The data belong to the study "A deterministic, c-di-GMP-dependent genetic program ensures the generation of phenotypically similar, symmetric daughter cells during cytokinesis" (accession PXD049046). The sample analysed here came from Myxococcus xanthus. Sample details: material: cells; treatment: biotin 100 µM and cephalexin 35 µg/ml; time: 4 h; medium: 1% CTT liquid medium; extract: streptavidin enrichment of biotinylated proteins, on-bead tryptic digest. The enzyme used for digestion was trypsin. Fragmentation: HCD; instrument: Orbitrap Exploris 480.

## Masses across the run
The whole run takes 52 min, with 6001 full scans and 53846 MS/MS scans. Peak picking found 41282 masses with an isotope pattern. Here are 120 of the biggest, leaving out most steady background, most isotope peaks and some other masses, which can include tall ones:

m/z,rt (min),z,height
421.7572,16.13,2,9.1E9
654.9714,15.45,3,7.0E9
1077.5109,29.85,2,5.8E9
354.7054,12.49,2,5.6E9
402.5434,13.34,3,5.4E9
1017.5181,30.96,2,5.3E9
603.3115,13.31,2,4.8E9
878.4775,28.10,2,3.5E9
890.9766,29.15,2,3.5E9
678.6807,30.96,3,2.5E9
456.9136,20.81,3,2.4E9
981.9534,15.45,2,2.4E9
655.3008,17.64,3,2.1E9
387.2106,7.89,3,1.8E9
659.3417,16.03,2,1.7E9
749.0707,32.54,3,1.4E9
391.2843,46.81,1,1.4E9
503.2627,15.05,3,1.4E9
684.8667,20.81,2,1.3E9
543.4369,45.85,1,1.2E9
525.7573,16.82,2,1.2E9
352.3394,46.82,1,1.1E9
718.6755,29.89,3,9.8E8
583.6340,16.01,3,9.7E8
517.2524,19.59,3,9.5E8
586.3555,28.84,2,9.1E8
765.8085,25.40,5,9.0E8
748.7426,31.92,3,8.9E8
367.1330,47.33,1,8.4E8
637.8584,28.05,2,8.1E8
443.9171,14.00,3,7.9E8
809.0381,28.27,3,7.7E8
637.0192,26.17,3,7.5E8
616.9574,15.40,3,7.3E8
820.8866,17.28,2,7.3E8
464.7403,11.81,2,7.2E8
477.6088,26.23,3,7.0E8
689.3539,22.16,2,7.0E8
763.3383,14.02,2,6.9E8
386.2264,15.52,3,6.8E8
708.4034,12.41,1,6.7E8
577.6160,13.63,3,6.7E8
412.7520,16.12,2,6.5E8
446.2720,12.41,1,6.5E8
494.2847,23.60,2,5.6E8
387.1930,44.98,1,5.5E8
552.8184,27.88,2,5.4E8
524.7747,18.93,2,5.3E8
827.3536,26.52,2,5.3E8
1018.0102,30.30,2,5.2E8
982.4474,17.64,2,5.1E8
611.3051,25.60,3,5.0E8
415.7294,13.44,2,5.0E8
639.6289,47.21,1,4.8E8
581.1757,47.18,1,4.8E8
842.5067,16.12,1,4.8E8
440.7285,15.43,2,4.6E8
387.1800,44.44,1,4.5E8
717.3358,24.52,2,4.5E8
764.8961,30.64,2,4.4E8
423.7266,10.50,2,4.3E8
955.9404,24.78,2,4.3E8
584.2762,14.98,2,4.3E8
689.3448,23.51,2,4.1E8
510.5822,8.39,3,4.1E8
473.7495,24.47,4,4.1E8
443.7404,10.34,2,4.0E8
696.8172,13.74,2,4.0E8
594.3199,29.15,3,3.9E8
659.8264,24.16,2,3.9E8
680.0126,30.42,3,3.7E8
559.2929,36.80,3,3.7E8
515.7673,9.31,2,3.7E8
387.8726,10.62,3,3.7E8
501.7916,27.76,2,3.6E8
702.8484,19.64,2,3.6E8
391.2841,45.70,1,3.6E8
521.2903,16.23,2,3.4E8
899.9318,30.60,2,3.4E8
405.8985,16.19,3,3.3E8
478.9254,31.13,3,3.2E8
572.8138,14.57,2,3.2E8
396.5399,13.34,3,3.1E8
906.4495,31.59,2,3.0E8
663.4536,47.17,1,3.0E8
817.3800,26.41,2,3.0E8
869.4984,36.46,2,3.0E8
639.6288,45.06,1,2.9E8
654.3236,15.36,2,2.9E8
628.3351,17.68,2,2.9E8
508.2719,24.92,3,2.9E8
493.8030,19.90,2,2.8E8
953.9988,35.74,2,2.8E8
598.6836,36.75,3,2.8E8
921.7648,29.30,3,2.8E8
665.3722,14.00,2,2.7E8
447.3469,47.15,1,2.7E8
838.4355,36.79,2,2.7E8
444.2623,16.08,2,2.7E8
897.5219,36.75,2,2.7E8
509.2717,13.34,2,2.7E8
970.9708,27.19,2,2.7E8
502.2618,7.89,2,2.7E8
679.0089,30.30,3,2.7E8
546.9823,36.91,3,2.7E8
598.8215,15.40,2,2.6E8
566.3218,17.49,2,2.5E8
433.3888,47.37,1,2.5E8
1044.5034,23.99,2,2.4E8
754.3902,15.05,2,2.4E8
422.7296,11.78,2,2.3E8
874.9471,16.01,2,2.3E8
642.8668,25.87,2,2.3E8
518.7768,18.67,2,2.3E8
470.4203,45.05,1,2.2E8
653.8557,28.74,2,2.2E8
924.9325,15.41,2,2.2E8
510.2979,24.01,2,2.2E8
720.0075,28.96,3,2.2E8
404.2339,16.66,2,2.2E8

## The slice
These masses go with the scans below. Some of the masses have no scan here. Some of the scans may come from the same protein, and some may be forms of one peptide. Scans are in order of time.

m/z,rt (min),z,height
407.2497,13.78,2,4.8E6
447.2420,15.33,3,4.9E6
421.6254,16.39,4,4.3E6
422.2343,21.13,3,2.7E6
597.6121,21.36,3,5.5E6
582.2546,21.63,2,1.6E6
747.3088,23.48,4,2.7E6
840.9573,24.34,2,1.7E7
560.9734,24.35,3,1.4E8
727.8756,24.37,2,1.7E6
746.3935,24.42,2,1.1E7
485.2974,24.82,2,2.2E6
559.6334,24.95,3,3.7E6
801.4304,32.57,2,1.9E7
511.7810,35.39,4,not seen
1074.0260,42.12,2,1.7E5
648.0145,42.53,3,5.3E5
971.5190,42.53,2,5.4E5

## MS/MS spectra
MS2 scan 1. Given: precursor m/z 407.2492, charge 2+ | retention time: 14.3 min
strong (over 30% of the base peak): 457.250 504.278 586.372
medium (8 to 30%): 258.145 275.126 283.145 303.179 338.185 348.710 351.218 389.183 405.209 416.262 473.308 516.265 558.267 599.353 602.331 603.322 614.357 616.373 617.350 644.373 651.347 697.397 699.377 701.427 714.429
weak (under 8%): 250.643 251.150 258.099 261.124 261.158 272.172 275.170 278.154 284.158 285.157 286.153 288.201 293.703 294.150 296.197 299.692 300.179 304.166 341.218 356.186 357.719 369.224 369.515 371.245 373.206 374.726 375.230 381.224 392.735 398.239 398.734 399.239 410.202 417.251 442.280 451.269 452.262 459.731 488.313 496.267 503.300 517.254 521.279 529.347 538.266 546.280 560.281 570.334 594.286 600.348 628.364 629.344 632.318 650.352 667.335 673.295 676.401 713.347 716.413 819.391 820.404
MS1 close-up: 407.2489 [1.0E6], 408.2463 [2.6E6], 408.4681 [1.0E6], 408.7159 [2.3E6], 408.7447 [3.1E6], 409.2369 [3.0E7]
Fragment ions:
| m/z | ion |
|---|---|
| 303.179 | y2 +QR |
| 416.262 | y3 +L |
| 529.347 | y4 +I |
| 586.372 | y5 +G |
| 714.429 | y6 +Q |
| 357.719 | y6 2+ |
| 285.157 | b3 +VQG |
| 398.239 | b4 +I |
| 286.153 | y2-NH3 |
| 399.239 | y3-NH3 |
| 697.397 | y6-NH3 |
| 398.734 | parent-NH3 2+ |
ID: VQGILQR
Confidence in the match: 0.99
Protein: ATP synthase subunit beta (atpD, Q1CX36)

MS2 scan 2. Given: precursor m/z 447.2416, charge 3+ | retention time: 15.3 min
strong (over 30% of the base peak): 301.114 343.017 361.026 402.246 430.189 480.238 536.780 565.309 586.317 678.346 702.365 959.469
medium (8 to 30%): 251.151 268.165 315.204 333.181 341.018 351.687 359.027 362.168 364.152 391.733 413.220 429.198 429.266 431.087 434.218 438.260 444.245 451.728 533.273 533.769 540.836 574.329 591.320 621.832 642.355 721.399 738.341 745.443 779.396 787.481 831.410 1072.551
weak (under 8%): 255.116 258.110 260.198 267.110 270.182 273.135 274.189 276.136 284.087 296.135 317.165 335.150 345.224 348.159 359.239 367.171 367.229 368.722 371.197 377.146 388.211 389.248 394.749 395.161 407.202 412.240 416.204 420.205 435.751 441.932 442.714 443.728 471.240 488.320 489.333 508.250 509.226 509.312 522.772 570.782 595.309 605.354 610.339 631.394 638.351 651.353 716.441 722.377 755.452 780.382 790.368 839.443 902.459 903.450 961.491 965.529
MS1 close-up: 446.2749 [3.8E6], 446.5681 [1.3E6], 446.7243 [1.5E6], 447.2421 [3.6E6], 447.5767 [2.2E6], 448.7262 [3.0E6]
Fragment ions:
| m/z | ion |
|---|---|
| 345.224 | y3 +VAR |
| 402.246 | y4 +G |
| 565.309 | y5 +Y |
| 702.365 | y6 +H |
| 351.687 | y6 2+ |
| 831.410 | y7 +E |
| 416.204 | y7 2+ |
| 451.728 | y8 2+ +A |
| 959.469 | y9 +G |
| 480.238 | y9 2+ |
| 1072.551 | y10 +I |
| 536.780 | y10 2+ |
| 586.317 | y11 2+ +V |
| 621.832 | y12 2+ +A |
| 268.165 | b3 +PAV |
| 509.312 | b6 +IGA |
| 638.351 | b7 +E |
| 388.211 | b8 2+ +H |
| 407.202 | y7-H2O 2+ |
| 258.110 | int(GAE) |
| 270.182 | int(VIG) |
ID: PAVIGAEHYGVAR
Confidence in the match: 0.99
Protein: ATP synthase subunit beta (atpD, Q1CX36)

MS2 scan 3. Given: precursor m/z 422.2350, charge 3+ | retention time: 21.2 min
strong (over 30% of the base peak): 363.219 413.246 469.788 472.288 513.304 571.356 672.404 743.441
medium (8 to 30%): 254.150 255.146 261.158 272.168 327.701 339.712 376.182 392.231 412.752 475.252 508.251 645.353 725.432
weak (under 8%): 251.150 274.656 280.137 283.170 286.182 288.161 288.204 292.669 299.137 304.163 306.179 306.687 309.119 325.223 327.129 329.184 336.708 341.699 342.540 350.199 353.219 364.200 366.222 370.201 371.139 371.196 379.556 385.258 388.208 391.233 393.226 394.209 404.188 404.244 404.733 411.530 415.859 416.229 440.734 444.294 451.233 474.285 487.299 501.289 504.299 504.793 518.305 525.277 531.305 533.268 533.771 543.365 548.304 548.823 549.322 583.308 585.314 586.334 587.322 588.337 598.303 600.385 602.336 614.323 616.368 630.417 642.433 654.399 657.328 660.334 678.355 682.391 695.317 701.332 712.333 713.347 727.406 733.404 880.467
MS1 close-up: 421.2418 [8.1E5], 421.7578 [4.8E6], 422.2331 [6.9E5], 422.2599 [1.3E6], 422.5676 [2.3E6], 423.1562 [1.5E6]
Fragment ions:
| m/z | ion |
|---|---|
| 283.170 | y4 2+ |
| 339.712 | y5 2+ +I |
| 413.246 | y6 2+ +F |
| 469.788 | y7 2+ +L |
| 513.304 | y8 2+ +S |
| 342.540 | y8 3+ |
| 548.823 | y9 2+ +A |
| 327.129 | b4 |
| 255.146 | y2-NH3 |
| 548.304 | y4-NH3 |
| 274.656 | y4-NH3 2+ |
| 404.733 | y6-NH3 2+ |
| 504.299 | y8-H2O 2+ |
| 504.793 | y8-NH3 2+ |
| 309.119 | b4-H2O |
| 299.137 | a4 |
| 416.229 | parent-H2O 3+ |
| 329.184 | int(GASL) |
| 549.322 | y9 2+ iso1 |
ID: (-17.03)-QGASLFIHRPR
Confidence in the match: 0.99
Protein: Rieske 2Fe-2S domain-containing protein (HNV28_18285, A0A7Y4MT66)
Further peaks fit a co-eluting peptide: VATVSLPR/2 at m/z 421.76, with y3 385.258, y4 472.288, y5 571.356, y6 672.404, y7 743.441

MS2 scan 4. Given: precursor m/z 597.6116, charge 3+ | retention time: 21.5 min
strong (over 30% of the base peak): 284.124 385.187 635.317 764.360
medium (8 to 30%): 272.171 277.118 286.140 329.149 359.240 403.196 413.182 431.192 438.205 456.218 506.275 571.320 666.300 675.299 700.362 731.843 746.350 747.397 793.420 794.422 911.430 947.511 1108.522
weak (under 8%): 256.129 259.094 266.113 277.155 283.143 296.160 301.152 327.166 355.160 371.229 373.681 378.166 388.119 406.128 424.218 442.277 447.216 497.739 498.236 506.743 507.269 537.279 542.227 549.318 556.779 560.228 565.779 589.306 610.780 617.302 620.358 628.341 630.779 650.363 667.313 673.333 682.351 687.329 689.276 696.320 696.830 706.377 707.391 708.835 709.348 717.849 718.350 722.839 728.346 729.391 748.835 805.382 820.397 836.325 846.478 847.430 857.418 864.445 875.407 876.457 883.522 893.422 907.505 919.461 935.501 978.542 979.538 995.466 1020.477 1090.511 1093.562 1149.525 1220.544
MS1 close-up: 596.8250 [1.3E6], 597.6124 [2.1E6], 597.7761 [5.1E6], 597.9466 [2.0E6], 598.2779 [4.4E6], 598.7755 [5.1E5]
Fragment ions:
| m/z | ion |
|---|---|
| 329.149 | y2 +FY |
| 911.430 | y8 |
| 628.341 | b6 |
| 1108.522 | b10 |
| 696.320 | b13 2+ +PEG |
| 731.843 | b14 2+ +A |
| 805.382 | b15 2+ +F |
| 893.422 | y8-H2O |
| 666.300 | y12-NH3 2+ |
| 296.160 | b3-H2O |
| 1090.511 | b10-H2O |
| 687.329 | b13-H2O 2+ |
| 722.839 | b14-H2O 2+ |
ID: EIAEGKHDDIPEGAFY
Confidence in the match: 0.55
Runners-up: anything else 0.45
Protein: ATP synthase subunit beta (atpD, Q1CX36), if the peptide is right

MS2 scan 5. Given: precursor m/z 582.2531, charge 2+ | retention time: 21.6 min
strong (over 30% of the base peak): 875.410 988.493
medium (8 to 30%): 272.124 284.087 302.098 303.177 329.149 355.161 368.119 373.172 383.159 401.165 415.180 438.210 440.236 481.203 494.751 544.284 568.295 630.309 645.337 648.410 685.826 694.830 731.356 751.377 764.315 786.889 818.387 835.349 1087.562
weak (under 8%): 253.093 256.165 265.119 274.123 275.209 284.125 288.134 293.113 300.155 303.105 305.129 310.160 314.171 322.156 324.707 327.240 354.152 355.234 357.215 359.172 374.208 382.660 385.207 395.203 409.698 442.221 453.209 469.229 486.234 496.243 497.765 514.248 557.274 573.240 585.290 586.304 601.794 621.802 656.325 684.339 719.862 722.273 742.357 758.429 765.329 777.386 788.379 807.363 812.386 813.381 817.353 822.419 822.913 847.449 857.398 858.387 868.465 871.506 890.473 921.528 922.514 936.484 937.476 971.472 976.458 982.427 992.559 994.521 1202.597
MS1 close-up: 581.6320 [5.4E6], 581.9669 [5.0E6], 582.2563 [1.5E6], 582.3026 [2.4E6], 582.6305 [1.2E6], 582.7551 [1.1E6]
Fragment ions:
| m/z | ion |
|---|---|
| 329.149 | y2 +FY |
| 253.093 | b2 +HD |
| 368.119 | b3 +D |
| 481.203 | b4 +I |
| 354.152 | b6 2+ +PE |
| 764.315 | b7 +G |
| 382.660 | b7 2+ |
| 835.349 | b8 +A |
| 982.427 | b9 +F |
| 453.209 | a4 |
| 807.363 | a8 |
ID: HDDIPEGAFY
Confidence in the match: 0.80
Runners-up: anything else 0.20
Protein: ATP synthase subunit beta (atpD, Q1CX36), if the peptide is right

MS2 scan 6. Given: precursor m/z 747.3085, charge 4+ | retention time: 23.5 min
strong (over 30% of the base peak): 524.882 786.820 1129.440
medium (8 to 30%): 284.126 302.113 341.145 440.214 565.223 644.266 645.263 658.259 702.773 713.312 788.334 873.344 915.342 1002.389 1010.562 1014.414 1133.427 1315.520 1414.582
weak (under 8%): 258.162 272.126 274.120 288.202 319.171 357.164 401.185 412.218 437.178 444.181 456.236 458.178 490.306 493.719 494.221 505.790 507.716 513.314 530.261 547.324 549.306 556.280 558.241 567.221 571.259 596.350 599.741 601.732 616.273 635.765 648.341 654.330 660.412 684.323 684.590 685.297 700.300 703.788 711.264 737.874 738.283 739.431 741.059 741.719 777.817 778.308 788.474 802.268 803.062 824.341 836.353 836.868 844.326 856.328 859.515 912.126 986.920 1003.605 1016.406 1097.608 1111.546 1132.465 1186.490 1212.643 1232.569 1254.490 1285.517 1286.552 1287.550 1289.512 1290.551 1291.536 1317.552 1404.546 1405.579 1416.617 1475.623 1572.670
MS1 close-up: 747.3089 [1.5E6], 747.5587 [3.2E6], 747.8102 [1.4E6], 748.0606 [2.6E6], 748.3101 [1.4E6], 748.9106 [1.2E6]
Fragment ions:
| m/z | ion |
|---|---|
| 319.171 | y3 +GSR |
| 456.236 | y4 +H |
| 616.273 | y5 +C(+57.02) |
| 713.312 | y6 +P |
| 357.164 | y6 2+ |
| 873.344 | y7 +C(+57.02) |
| 437.178 | y7 2+ |
| 1002.389 | y8 +E |
| 1133.427 | y9 +M |
| 567.221 | y9 2+ |
| 1289.512 | y11 +GV |
| 645.263 | y11 2+ |
| 1404.546 | y12 +D |
| 702.773 | y12 2+ |
| 738.283 | y13 2+ +A |
| 786.820 | y14 2+ +P |
| 524.882 | y14 3+ |
| 836.353 | y15 2+ +V |
| 986.920 | y17 2+ +DW |
| 274.120 | b2 +IC(+57.02) |
| 915.342 | b8 |
| 458.178 | b8 2+ |
| 1014.414 | b9 +V |
| 507.716 | b9 2+ |
| 1129.440 | b10 +D |
| 565.223 | b10 2+ |
| 1315.520 | b11 +W |
| 658.259 | b11 2+ |
| 1414.582 | b12 +V |
| 856.328 | y7-NH3 |
| 777.817 | y14-H2O 2+ |
| 778.308 | y14-NH3 2+ |
| 494.221 | b4-H2O |
| 272.126 | int(DGV) |
| 284.126 | int(PAD) |
| 302.113 | int(DW) |
| 341.145 | int(PADG) |
| 440.214 | int(PADGV) |
ID: IC(+57.02)THGDC(+57.02)AVDWVPADGVMEC(+57.02)PC(+57.02)HGSR
Confidence in the match: 0.99
Protein: Rieske 2Fe-2S domain-containing protein (HNV28_18285, A0A7Y4MT66)

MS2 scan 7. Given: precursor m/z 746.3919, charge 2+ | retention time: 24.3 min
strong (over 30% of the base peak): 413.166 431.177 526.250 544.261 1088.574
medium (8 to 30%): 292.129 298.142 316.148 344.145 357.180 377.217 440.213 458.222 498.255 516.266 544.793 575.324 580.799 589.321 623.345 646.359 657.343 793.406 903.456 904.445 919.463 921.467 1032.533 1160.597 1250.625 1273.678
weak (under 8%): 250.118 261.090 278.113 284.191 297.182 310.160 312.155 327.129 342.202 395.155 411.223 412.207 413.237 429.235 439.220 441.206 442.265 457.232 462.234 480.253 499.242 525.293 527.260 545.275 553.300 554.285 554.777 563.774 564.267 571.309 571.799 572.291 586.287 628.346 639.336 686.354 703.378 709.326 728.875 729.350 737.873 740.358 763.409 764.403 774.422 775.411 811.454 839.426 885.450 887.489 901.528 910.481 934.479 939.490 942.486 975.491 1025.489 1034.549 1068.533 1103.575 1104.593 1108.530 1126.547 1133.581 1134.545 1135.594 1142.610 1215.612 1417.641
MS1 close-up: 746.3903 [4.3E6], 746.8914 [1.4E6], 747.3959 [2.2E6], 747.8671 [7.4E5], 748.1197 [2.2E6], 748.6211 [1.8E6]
Fragment ions:
| m/z | ion |
|---|---|
| 589.321 | y5 |
| 793.406 | y7 +GF |
| 921.467 | y8 +Q |
| 1034.549 | y9 +I |
| 1135.594 | y10 +T |
| 1250.625 | y11 +D |
| 357.180 | b3 +LQD |
| 458.222 | b4 +T |
| 571.309 | b5 +I |
| 903.456 | b8 +QGF |
| 1160.597 | b10 +KE |
| 580.799 | b10 2+ |
| 1273.678 | b11 +I |
| 572.291 | y5-NH3 |
| 904.445 | y8-NH3 |
| 440.213 | b4-H2O |
| 553.300 | b5-H2O |
| 554.285 | b5-NH3 |
| 885.450 | b8-H2O |
| 571.799 | b10-H2O 2+ |
| 628.346 | b11-H2O 2+ |
| 737.873 | parent-NH3 2+ |
ID: LQDTIQGFKEIAE
Confidence in the match: 0.99
Protein: ATP synthase subunit beta (atpD, Q1CX36)

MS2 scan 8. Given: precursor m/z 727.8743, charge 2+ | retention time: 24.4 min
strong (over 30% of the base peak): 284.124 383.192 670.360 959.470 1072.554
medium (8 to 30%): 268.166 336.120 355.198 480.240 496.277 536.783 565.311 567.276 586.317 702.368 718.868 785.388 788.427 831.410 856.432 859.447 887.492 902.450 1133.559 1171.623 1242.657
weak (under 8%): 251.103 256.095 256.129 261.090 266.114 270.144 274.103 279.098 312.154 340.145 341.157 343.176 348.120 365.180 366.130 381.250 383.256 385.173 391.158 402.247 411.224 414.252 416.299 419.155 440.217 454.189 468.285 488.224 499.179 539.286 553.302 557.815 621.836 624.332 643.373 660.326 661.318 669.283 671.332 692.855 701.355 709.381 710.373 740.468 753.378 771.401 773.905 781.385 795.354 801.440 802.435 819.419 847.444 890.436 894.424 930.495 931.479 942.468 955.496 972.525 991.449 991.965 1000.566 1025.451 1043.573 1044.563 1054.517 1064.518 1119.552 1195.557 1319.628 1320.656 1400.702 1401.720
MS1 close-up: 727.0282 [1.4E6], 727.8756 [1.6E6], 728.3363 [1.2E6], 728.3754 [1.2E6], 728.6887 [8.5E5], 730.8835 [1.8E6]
Against scan 2, the neutral mass is about 115.03 Da heavier. Shared peaks include that scan's y6, y7, y9, y9 2+, y10, y10 2+, y11 2+ and y12 2+. Shifted by that mass: that scan's b3 to 383.192 (b4 here), b6 to 624.332 (b7 here), b7 to 753.378 (b8 here).
Fragment ions:
| m/z | ion |
|---|---|
| 402.247 | y4 |
| 565.311 | y5 +Y |
| 702.368 | y6 +H |
| 831.410 | y7 +E |
| 902.450 | y8 +A |
| 959.470 | y9 +G |
| 480.240 | y9 2+ |
| 1072.554 | y10 +I |
| 536.783 | y10 2+ |
| 1171.623 | y11 +V |
| 586.317 | y11 2+ |
| 1242.657 | y12 +A |
| 621.836 | y12 2+ |
| 670.360 | y13 2+ +P |
| 284.124 | b3 +DPA |
| 383.192 | b4 +V |
| 496.277 | b5 +I |
| 553.302 | b6 +G |
| 624.332 | b7 +A |
| 753.378 | b8 +E |
| 890.436 | b9 +H |
| 266.114 | b3-H2O |
| 365.180 | b4-H2O |
| 256.129 | a3 |
| 355.198 | a4 |
| 468.285 | a5 |
| 718.868 | parent-H2O 2+ |
| 268.166 | int(PAV) |
| 381.250 | int(PAVI) |
ID: DPAVIGAEHYGVAR
Confidence in the match: 0.99
Protein: ATP synthase subunit beta (atpD, Q1CX36)

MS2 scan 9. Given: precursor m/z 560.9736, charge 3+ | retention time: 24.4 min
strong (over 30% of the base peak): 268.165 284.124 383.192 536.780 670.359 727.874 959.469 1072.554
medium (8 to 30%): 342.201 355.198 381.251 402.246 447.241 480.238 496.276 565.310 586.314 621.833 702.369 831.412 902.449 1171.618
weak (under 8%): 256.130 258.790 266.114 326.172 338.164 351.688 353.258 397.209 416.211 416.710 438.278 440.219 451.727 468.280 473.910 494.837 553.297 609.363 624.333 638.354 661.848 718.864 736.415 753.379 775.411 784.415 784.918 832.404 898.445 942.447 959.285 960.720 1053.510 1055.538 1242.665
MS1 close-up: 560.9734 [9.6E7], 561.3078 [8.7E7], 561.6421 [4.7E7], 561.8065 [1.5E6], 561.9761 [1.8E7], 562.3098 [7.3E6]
Relative to scan 8, this peptide measures about 226.16 Da heavier. The two peak together, so the shorter may have broken off the longer in the ion source. Shared peaks include that scan's y9 2+, y10, y10 2+, y11, y11 2+, y12, y12 2+ and y13 2+. Shifted by that mass: that scan's b4 to 609.363 (b6 here).
Fragment ions:
| m/z | ion |
|---|---|
| 402.246 | y4 |
| 565.310 | y5 +Y |
| 702.369 | y6 +H |
| 351.688 | y6 2+ |
| 831.412 | y7 +E |
| 416.211 | y7 2+ |
| 902.449 | y8 +A |
| 451.727 | y8 2+ |
| 959.469 | y9 +G |
| 480.238 | y9 2+ |
| 1072.554 | y10 +I |
| 536.780 | y10 2+ |
| 1171.618 | y11 +V |
| 586.314 | y11 2+ |
| 1242.665 | y12 +A |
| 621.833 | y12 2+ |
| 670.359 | y13 2+ +P |
| 447.241 | y13 3+ |
| 727.874 | y14 2+ +D |
| 784.415 | y15 2+ +L |
| 342.201 | b3 +ILD |
| 609.363 | b6 +PAV |
| 942.447 | y9-NH3 |
| 661.848 | y13-NH3 2+ |
| 718.864 | y14-H2O 2+ |
| 775.411 | y15-H2O 2+ |
| 268.165 | int(PAV) |
| 284.124 | int(DPA) |
| 326.172 | int(LDP) |
| 381.251 | int(PAVI) |
| 383.192 | int(DPAV) |
| 397.209 | int(LDPA) |
| 784.918 | y15 2+ iso1 |
ID: ILDPAVIGAEHYGVAR
Confidence in the match: 0.99
Protein: ATP synthase subunit beta (atpD, Q1CX36)

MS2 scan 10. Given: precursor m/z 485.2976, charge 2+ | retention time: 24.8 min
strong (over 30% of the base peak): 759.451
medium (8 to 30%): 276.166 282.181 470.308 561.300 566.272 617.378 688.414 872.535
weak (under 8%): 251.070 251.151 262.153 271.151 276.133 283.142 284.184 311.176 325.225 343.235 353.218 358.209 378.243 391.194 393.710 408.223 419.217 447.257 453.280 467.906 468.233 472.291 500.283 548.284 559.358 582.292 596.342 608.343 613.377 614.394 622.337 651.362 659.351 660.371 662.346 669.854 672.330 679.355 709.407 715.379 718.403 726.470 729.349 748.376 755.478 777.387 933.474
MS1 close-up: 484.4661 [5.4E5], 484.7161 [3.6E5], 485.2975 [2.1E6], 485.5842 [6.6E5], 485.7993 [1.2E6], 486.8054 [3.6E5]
Fragment ions:
| m/z | ion |
|---|---|
| 470.308 | y4 |
| 617.378 | y5 +F |
| 688.414 | y6 +A |
| 759.451 | y7 +A |
| 872.535 | y8 +L |
| 282.181 | b3 +PLA |
| 353.218 | b4 +A |
| 500.283 | b5 +F |
| 453.280 | y4-NH3 |
| 325.225 | a4 |
| 472.291 | a5 |
ID: PLAAFPVVR
Confidence in the match: 0.99
Protein: Rieske 2Fe-2S domain-containing protein (HNV28_18285, A0A7Y4MT66)

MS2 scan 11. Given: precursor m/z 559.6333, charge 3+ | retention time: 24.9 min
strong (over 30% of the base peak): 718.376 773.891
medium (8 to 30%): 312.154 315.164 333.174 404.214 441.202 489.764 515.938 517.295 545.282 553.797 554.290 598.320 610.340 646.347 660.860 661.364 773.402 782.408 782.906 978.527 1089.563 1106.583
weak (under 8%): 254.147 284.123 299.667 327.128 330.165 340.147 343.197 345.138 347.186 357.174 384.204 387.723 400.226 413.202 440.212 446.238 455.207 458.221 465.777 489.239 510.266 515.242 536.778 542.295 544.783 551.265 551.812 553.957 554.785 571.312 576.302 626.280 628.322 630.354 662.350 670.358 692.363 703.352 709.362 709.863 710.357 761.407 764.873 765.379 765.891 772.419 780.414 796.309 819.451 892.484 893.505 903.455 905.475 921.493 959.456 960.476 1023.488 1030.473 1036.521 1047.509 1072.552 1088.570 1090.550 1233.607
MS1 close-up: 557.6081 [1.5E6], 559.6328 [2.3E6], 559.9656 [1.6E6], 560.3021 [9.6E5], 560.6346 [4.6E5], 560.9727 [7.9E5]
Compared with scan 7, the neutral mass is about 185.11 Da heavier. Recurring here: that scan's b3, b4, b5 and b8. Shifted by that mass: that scan's y7 to 978.527 (y9 here), y8 to 1106.583 (y10 here).
Fragment ions:
| m/z | ion |
|---|---|
| 333.174 | y3 +EGK |
| 404.214 | y4 +A |
| 517.295 | y5 +I |
| 646.347 | y6 +E |
| 387.723 | y7 2+ +K |
| 921.493 | y8 +F |
| 978.527 | y9 +G |
| 489.764 | y9 2+ |
| 1106.583 | y10 +Q |
| 553.797 | y10 2+ |
| 610.340 | y11 2+ +I |
| 660.860 | y12 2+ +T |
| 718.376 | y13 2+ +D |
| 782.408 | y14 2+ +Q |
| 357.174 | b3 +LQD |
| 458.221 | b4 +T |
| 571.312 | b5 +I |
| 903.455 | b8 +QGF |
| 765.891 | b14 2+ |
| 315.164 | y3-H2O |
| 628.322 | y6-H2O |
| 1088.570 | y10-H2O |
| 1089.563 | y10-NH3 |
| 544.783 | y10-H2O 2+ |
| 545.282 | y10-NH3 2+ |
| 709.362 | y13-H2O 2+ |
| 709.863 | y13-NH3 2+ |
| 773.402 | y14-H2O 2+ |
| 773.891 | y14-NH3 2+ |
| 340.147 | b3-NH3 |
| 440.212 | b4-H2O |
| 441.202 | b4-NH3 |
| 554.290 | b5-NH3 |
| 553.957 | parent-NH3 3+ |
| 312.154 | int(DTI-H2O) |
| 327.128 | int(QDT-H2O) |
| 330.165 | int(DTI) |
| 343.197 | int(TIQ) |
| 345.138 | int(QDT) |
| 446.238 | int(IQGF) |
| 661.364 | y12 2+ iso1 |
| 782.906 | y14 2+ iso1 |
ID: LQDTIQGFKEIAEGK
Confidence in the match: 0.99
Protein: ATP synthase subunit beta (atpD, Q1CX36)

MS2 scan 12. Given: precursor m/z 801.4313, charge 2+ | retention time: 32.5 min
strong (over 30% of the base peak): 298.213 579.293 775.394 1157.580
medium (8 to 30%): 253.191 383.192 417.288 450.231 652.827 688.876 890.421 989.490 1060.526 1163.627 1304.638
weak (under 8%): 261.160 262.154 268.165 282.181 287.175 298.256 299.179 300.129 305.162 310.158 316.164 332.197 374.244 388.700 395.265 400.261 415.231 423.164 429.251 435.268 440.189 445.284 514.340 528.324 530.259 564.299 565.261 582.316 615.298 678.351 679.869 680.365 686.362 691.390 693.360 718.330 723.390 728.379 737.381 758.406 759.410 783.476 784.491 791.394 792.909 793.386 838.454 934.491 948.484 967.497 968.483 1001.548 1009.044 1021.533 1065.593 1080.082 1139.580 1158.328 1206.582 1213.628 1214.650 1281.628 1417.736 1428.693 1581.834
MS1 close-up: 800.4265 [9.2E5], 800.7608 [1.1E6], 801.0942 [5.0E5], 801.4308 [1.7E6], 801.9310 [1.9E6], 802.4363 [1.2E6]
Fragment ions:
| m/z | ion |
|---|---|
| 262.154 | y2 +SR |
| 450.231 | y4 +ST |
| 565.261 | y5 +D |
| 775.394 | y7 +PL |
| 890.421 | y8 +D |
| 989.490 | y9 +V |
| 1060.526 | y10 +A |
| 1157.580 | y11 +P |
| 579.293 | y11 2+ |
| 1304.638 | y12 +F |
| 652.827 | y12 2+ |
| 1417.736 | y13 +I |
| 298.213 | b3 +LAI |
| 445.284 | b4 +F |
| 1139.580 | y11-H2O |
| 417.288 | a4 |
| 261.160 | int(IF) |
| 268.165 | int(PAV) |
| 316.164 | int(FPA) |
| 332.197 | int(AIF) |
| 383.192 | int(PAVD) |
| 415.231 | int(FPAV) |
| 429.251 | int(AIFP) |
ID: LAIFPAVDPLDSTSR
Confidence in the match: 0.99
Protein: ATP synthase subunit beta (atpD, Q1CX36)

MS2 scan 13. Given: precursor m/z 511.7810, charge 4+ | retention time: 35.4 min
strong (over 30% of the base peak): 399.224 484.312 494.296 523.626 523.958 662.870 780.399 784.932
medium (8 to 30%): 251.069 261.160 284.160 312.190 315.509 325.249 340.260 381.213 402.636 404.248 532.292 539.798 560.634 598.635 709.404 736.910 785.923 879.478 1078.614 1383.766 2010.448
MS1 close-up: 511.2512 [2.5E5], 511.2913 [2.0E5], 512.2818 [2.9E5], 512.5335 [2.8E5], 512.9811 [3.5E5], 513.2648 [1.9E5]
Fragment ions:
| m/z | ion |
|---|---|
| 532.292 | y5 |
| 780.399 | y7 +FT |
| 879.478 | y8 +V |
| 1078.614 | y10 +AK |
| 539.798 | y10 2+ |
| 662.870 | y12 2+ +FV |
| 784.932 | y14 2+ +PF |
| 523.626 | y14 3+ |
| 261.160 | b2 +FL |
ID: FLSQPFFVAKVFTGKDGR
Confidence in the match: 0.90
Protein: ATP synthase subunit beta (atpD, Q1CX36)

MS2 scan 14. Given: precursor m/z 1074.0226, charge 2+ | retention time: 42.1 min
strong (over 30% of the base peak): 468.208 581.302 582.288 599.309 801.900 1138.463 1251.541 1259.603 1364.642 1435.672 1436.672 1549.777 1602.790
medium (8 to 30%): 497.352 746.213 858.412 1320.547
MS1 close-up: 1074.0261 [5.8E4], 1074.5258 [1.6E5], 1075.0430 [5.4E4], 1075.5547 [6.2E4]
Fragment ions:
| m/z | ion |
|---|---|
| 1138.463 | y10 |
| 1251.541 | y11 +L |
| 1364.642 | y12 +I |
| 1435.672 | y13 +A |
| 599.309 | b5 |
| 468.208 | b4-H2O |
| 581.302 | b5-H2O |
| 582.288 | b5-NH3 |
| 1436.672 | y13 iso1 |
ID: ELQDIIAILGMDELSEDDK
Confidence in the match: 0.90
Protein: ATP synthase subunit beta (atpD, Q1CX36)

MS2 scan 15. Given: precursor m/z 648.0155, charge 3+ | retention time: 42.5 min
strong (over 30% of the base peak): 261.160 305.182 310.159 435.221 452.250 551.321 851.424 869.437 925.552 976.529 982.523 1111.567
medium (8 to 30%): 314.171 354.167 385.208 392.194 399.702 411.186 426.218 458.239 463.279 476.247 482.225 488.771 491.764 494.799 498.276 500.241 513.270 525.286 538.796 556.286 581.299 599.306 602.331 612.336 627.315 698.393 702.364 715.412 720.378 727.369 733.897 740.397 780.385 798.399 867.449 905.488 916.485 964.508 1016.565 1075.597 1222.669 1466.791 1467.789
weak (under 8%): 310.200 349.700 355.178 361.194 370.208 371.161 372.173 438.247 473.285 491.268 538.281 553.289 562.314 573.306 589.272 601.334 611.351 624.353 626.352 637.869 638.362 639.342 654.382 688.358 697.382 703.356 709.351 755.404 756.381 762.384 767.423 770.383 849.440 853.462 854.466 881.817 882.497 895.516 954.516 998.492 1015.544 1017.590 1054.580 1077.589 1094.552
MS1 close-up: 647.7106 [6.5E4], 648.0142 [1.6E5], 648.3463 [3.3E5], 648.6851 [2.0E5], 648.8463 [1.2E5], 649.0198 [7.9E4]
Compared with scan 13, this peptide measures about 102.07 Da lighter. The peaks in common include that scan's b2. Shifted by that mass, divided by the ion's charge: that scan's y10 to 976.529 (y7 here), y10 2+ to 488.771 (y7 2+ here), y14 2+ to 733.897 (y11 2+ here).
Fragment ions:
| m/z | ion |
|---|---|
| 305.182 | y3 +TGK |
| 452.250 | y4 +F |
| 551.321 | y5 +V |
| 905.488 | y6 +K(+226.08) |
| 976.529 | y7 +A |
| 488.771 | y7 2+ |
| 1075.597 | y8 +V |
| 1222.669 | y9 +F |
| 1466.791 | y11 +PF |
| 733.897 | y11 2+ |
| 261.160 | b2 +FL |
| 476.247 | b4 +SQ |
| 573.306 | b5 +P |
| 720.378 | b6 +F |
| 867.449 | b7 +F |
| 435.221 | y4-NH3 |
| 458.239 | b4-H2O |
| 556.286 | b5-NH3 |
| 702.364 | b6-H2O |
| 703.356 | b6-NH3 |
| 849.440 | b7-H2O |
| 392.194 | int(PFF) |
| 491.268 | int(PFFV) |
| 525.286 | int(VAK(+226.08)) |
| 624.353 | int(VAK(+226.08)V) |
| 1467.789 | y11 iso1 |
ID: FLSQPFFVAK(+226.08)VFTGK
Confidence in the match: 0.90
Protein: ATP synthase subunit beta (atpD, Q1CX36)

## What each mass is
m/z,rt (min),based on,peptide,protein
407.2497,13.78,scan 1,VQGILQR,atpD
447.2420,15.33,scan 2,PAVIGAEHYGVAR,atpD
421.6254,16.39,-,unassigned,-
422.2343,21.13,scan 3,(-17.03)-QGASLFIHRPR,Rieske 2Fe-2S domain-containing protein (A0A7Y4MT66)
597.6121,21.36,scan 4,EIAEGKHDDIPEGAFY (uncertain),"atpD, if the peptide is right"
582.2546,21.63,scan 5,HDDIPEGAFY (uncertain),"atpD, if the peptide is right"
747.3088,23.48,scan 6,IC(+57.02)THGDC(+57.02)AVDWVPADGVMEC(+57.02)PC(+57.02)HGSR,Rieske 2Fe-2S domain-containing protein (A0A7Y4MT66)
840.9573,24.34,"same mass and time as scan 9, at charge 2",ILDPAVIGAEHYGVAR,atpD
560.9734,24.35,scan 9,ILDPAVIGAEHYGVAR,atpD
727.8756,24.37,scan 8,DPAVIGAEHYGVAR,atpD
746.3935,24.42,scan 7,LQDTIQGFKEIAE,atpD
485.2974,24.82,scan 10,PLAAFPVVR,Rieske 2Fe-2S domain-containing protein (A0A7Y4MT66)
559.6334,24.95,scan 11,LQDTIQGFKEIAEGK,atpD
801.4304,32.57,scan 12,LAIFPAVDPLDSTSR,atpD
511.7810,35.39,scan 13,FLSQPFFVAKVFTGKDGR,atpD
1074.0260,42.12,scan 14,ELQDIIAILGMDELSEDDK,atpD
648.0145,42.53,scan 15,FLSQPFFVAK(+226.08)VFTGK,atpD
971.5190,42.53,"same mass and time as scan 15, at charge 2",FLSQPFFVAK(+226.08)VFTGK,atpD

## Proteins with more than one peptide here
- Scans 1, 2, 7, 8, 9, 11, 12, 13, 14 and 15: 10 peptides of ATP synthase subunit beta (atpD, Q1CX36). These scans cover residues 347-377, 379-385, 388-406, 418-435 and 439-453 of its 481 residues. Scans 4 and 5 may belong here too.
- Scans 3, 6 and 10: 3 peptides of Rieske 2Fe-2S domain-containing protein (HNV28_18285, A0A7Y4MT66). These scans cover residues 108-133 and 148-167 of its 167 residues.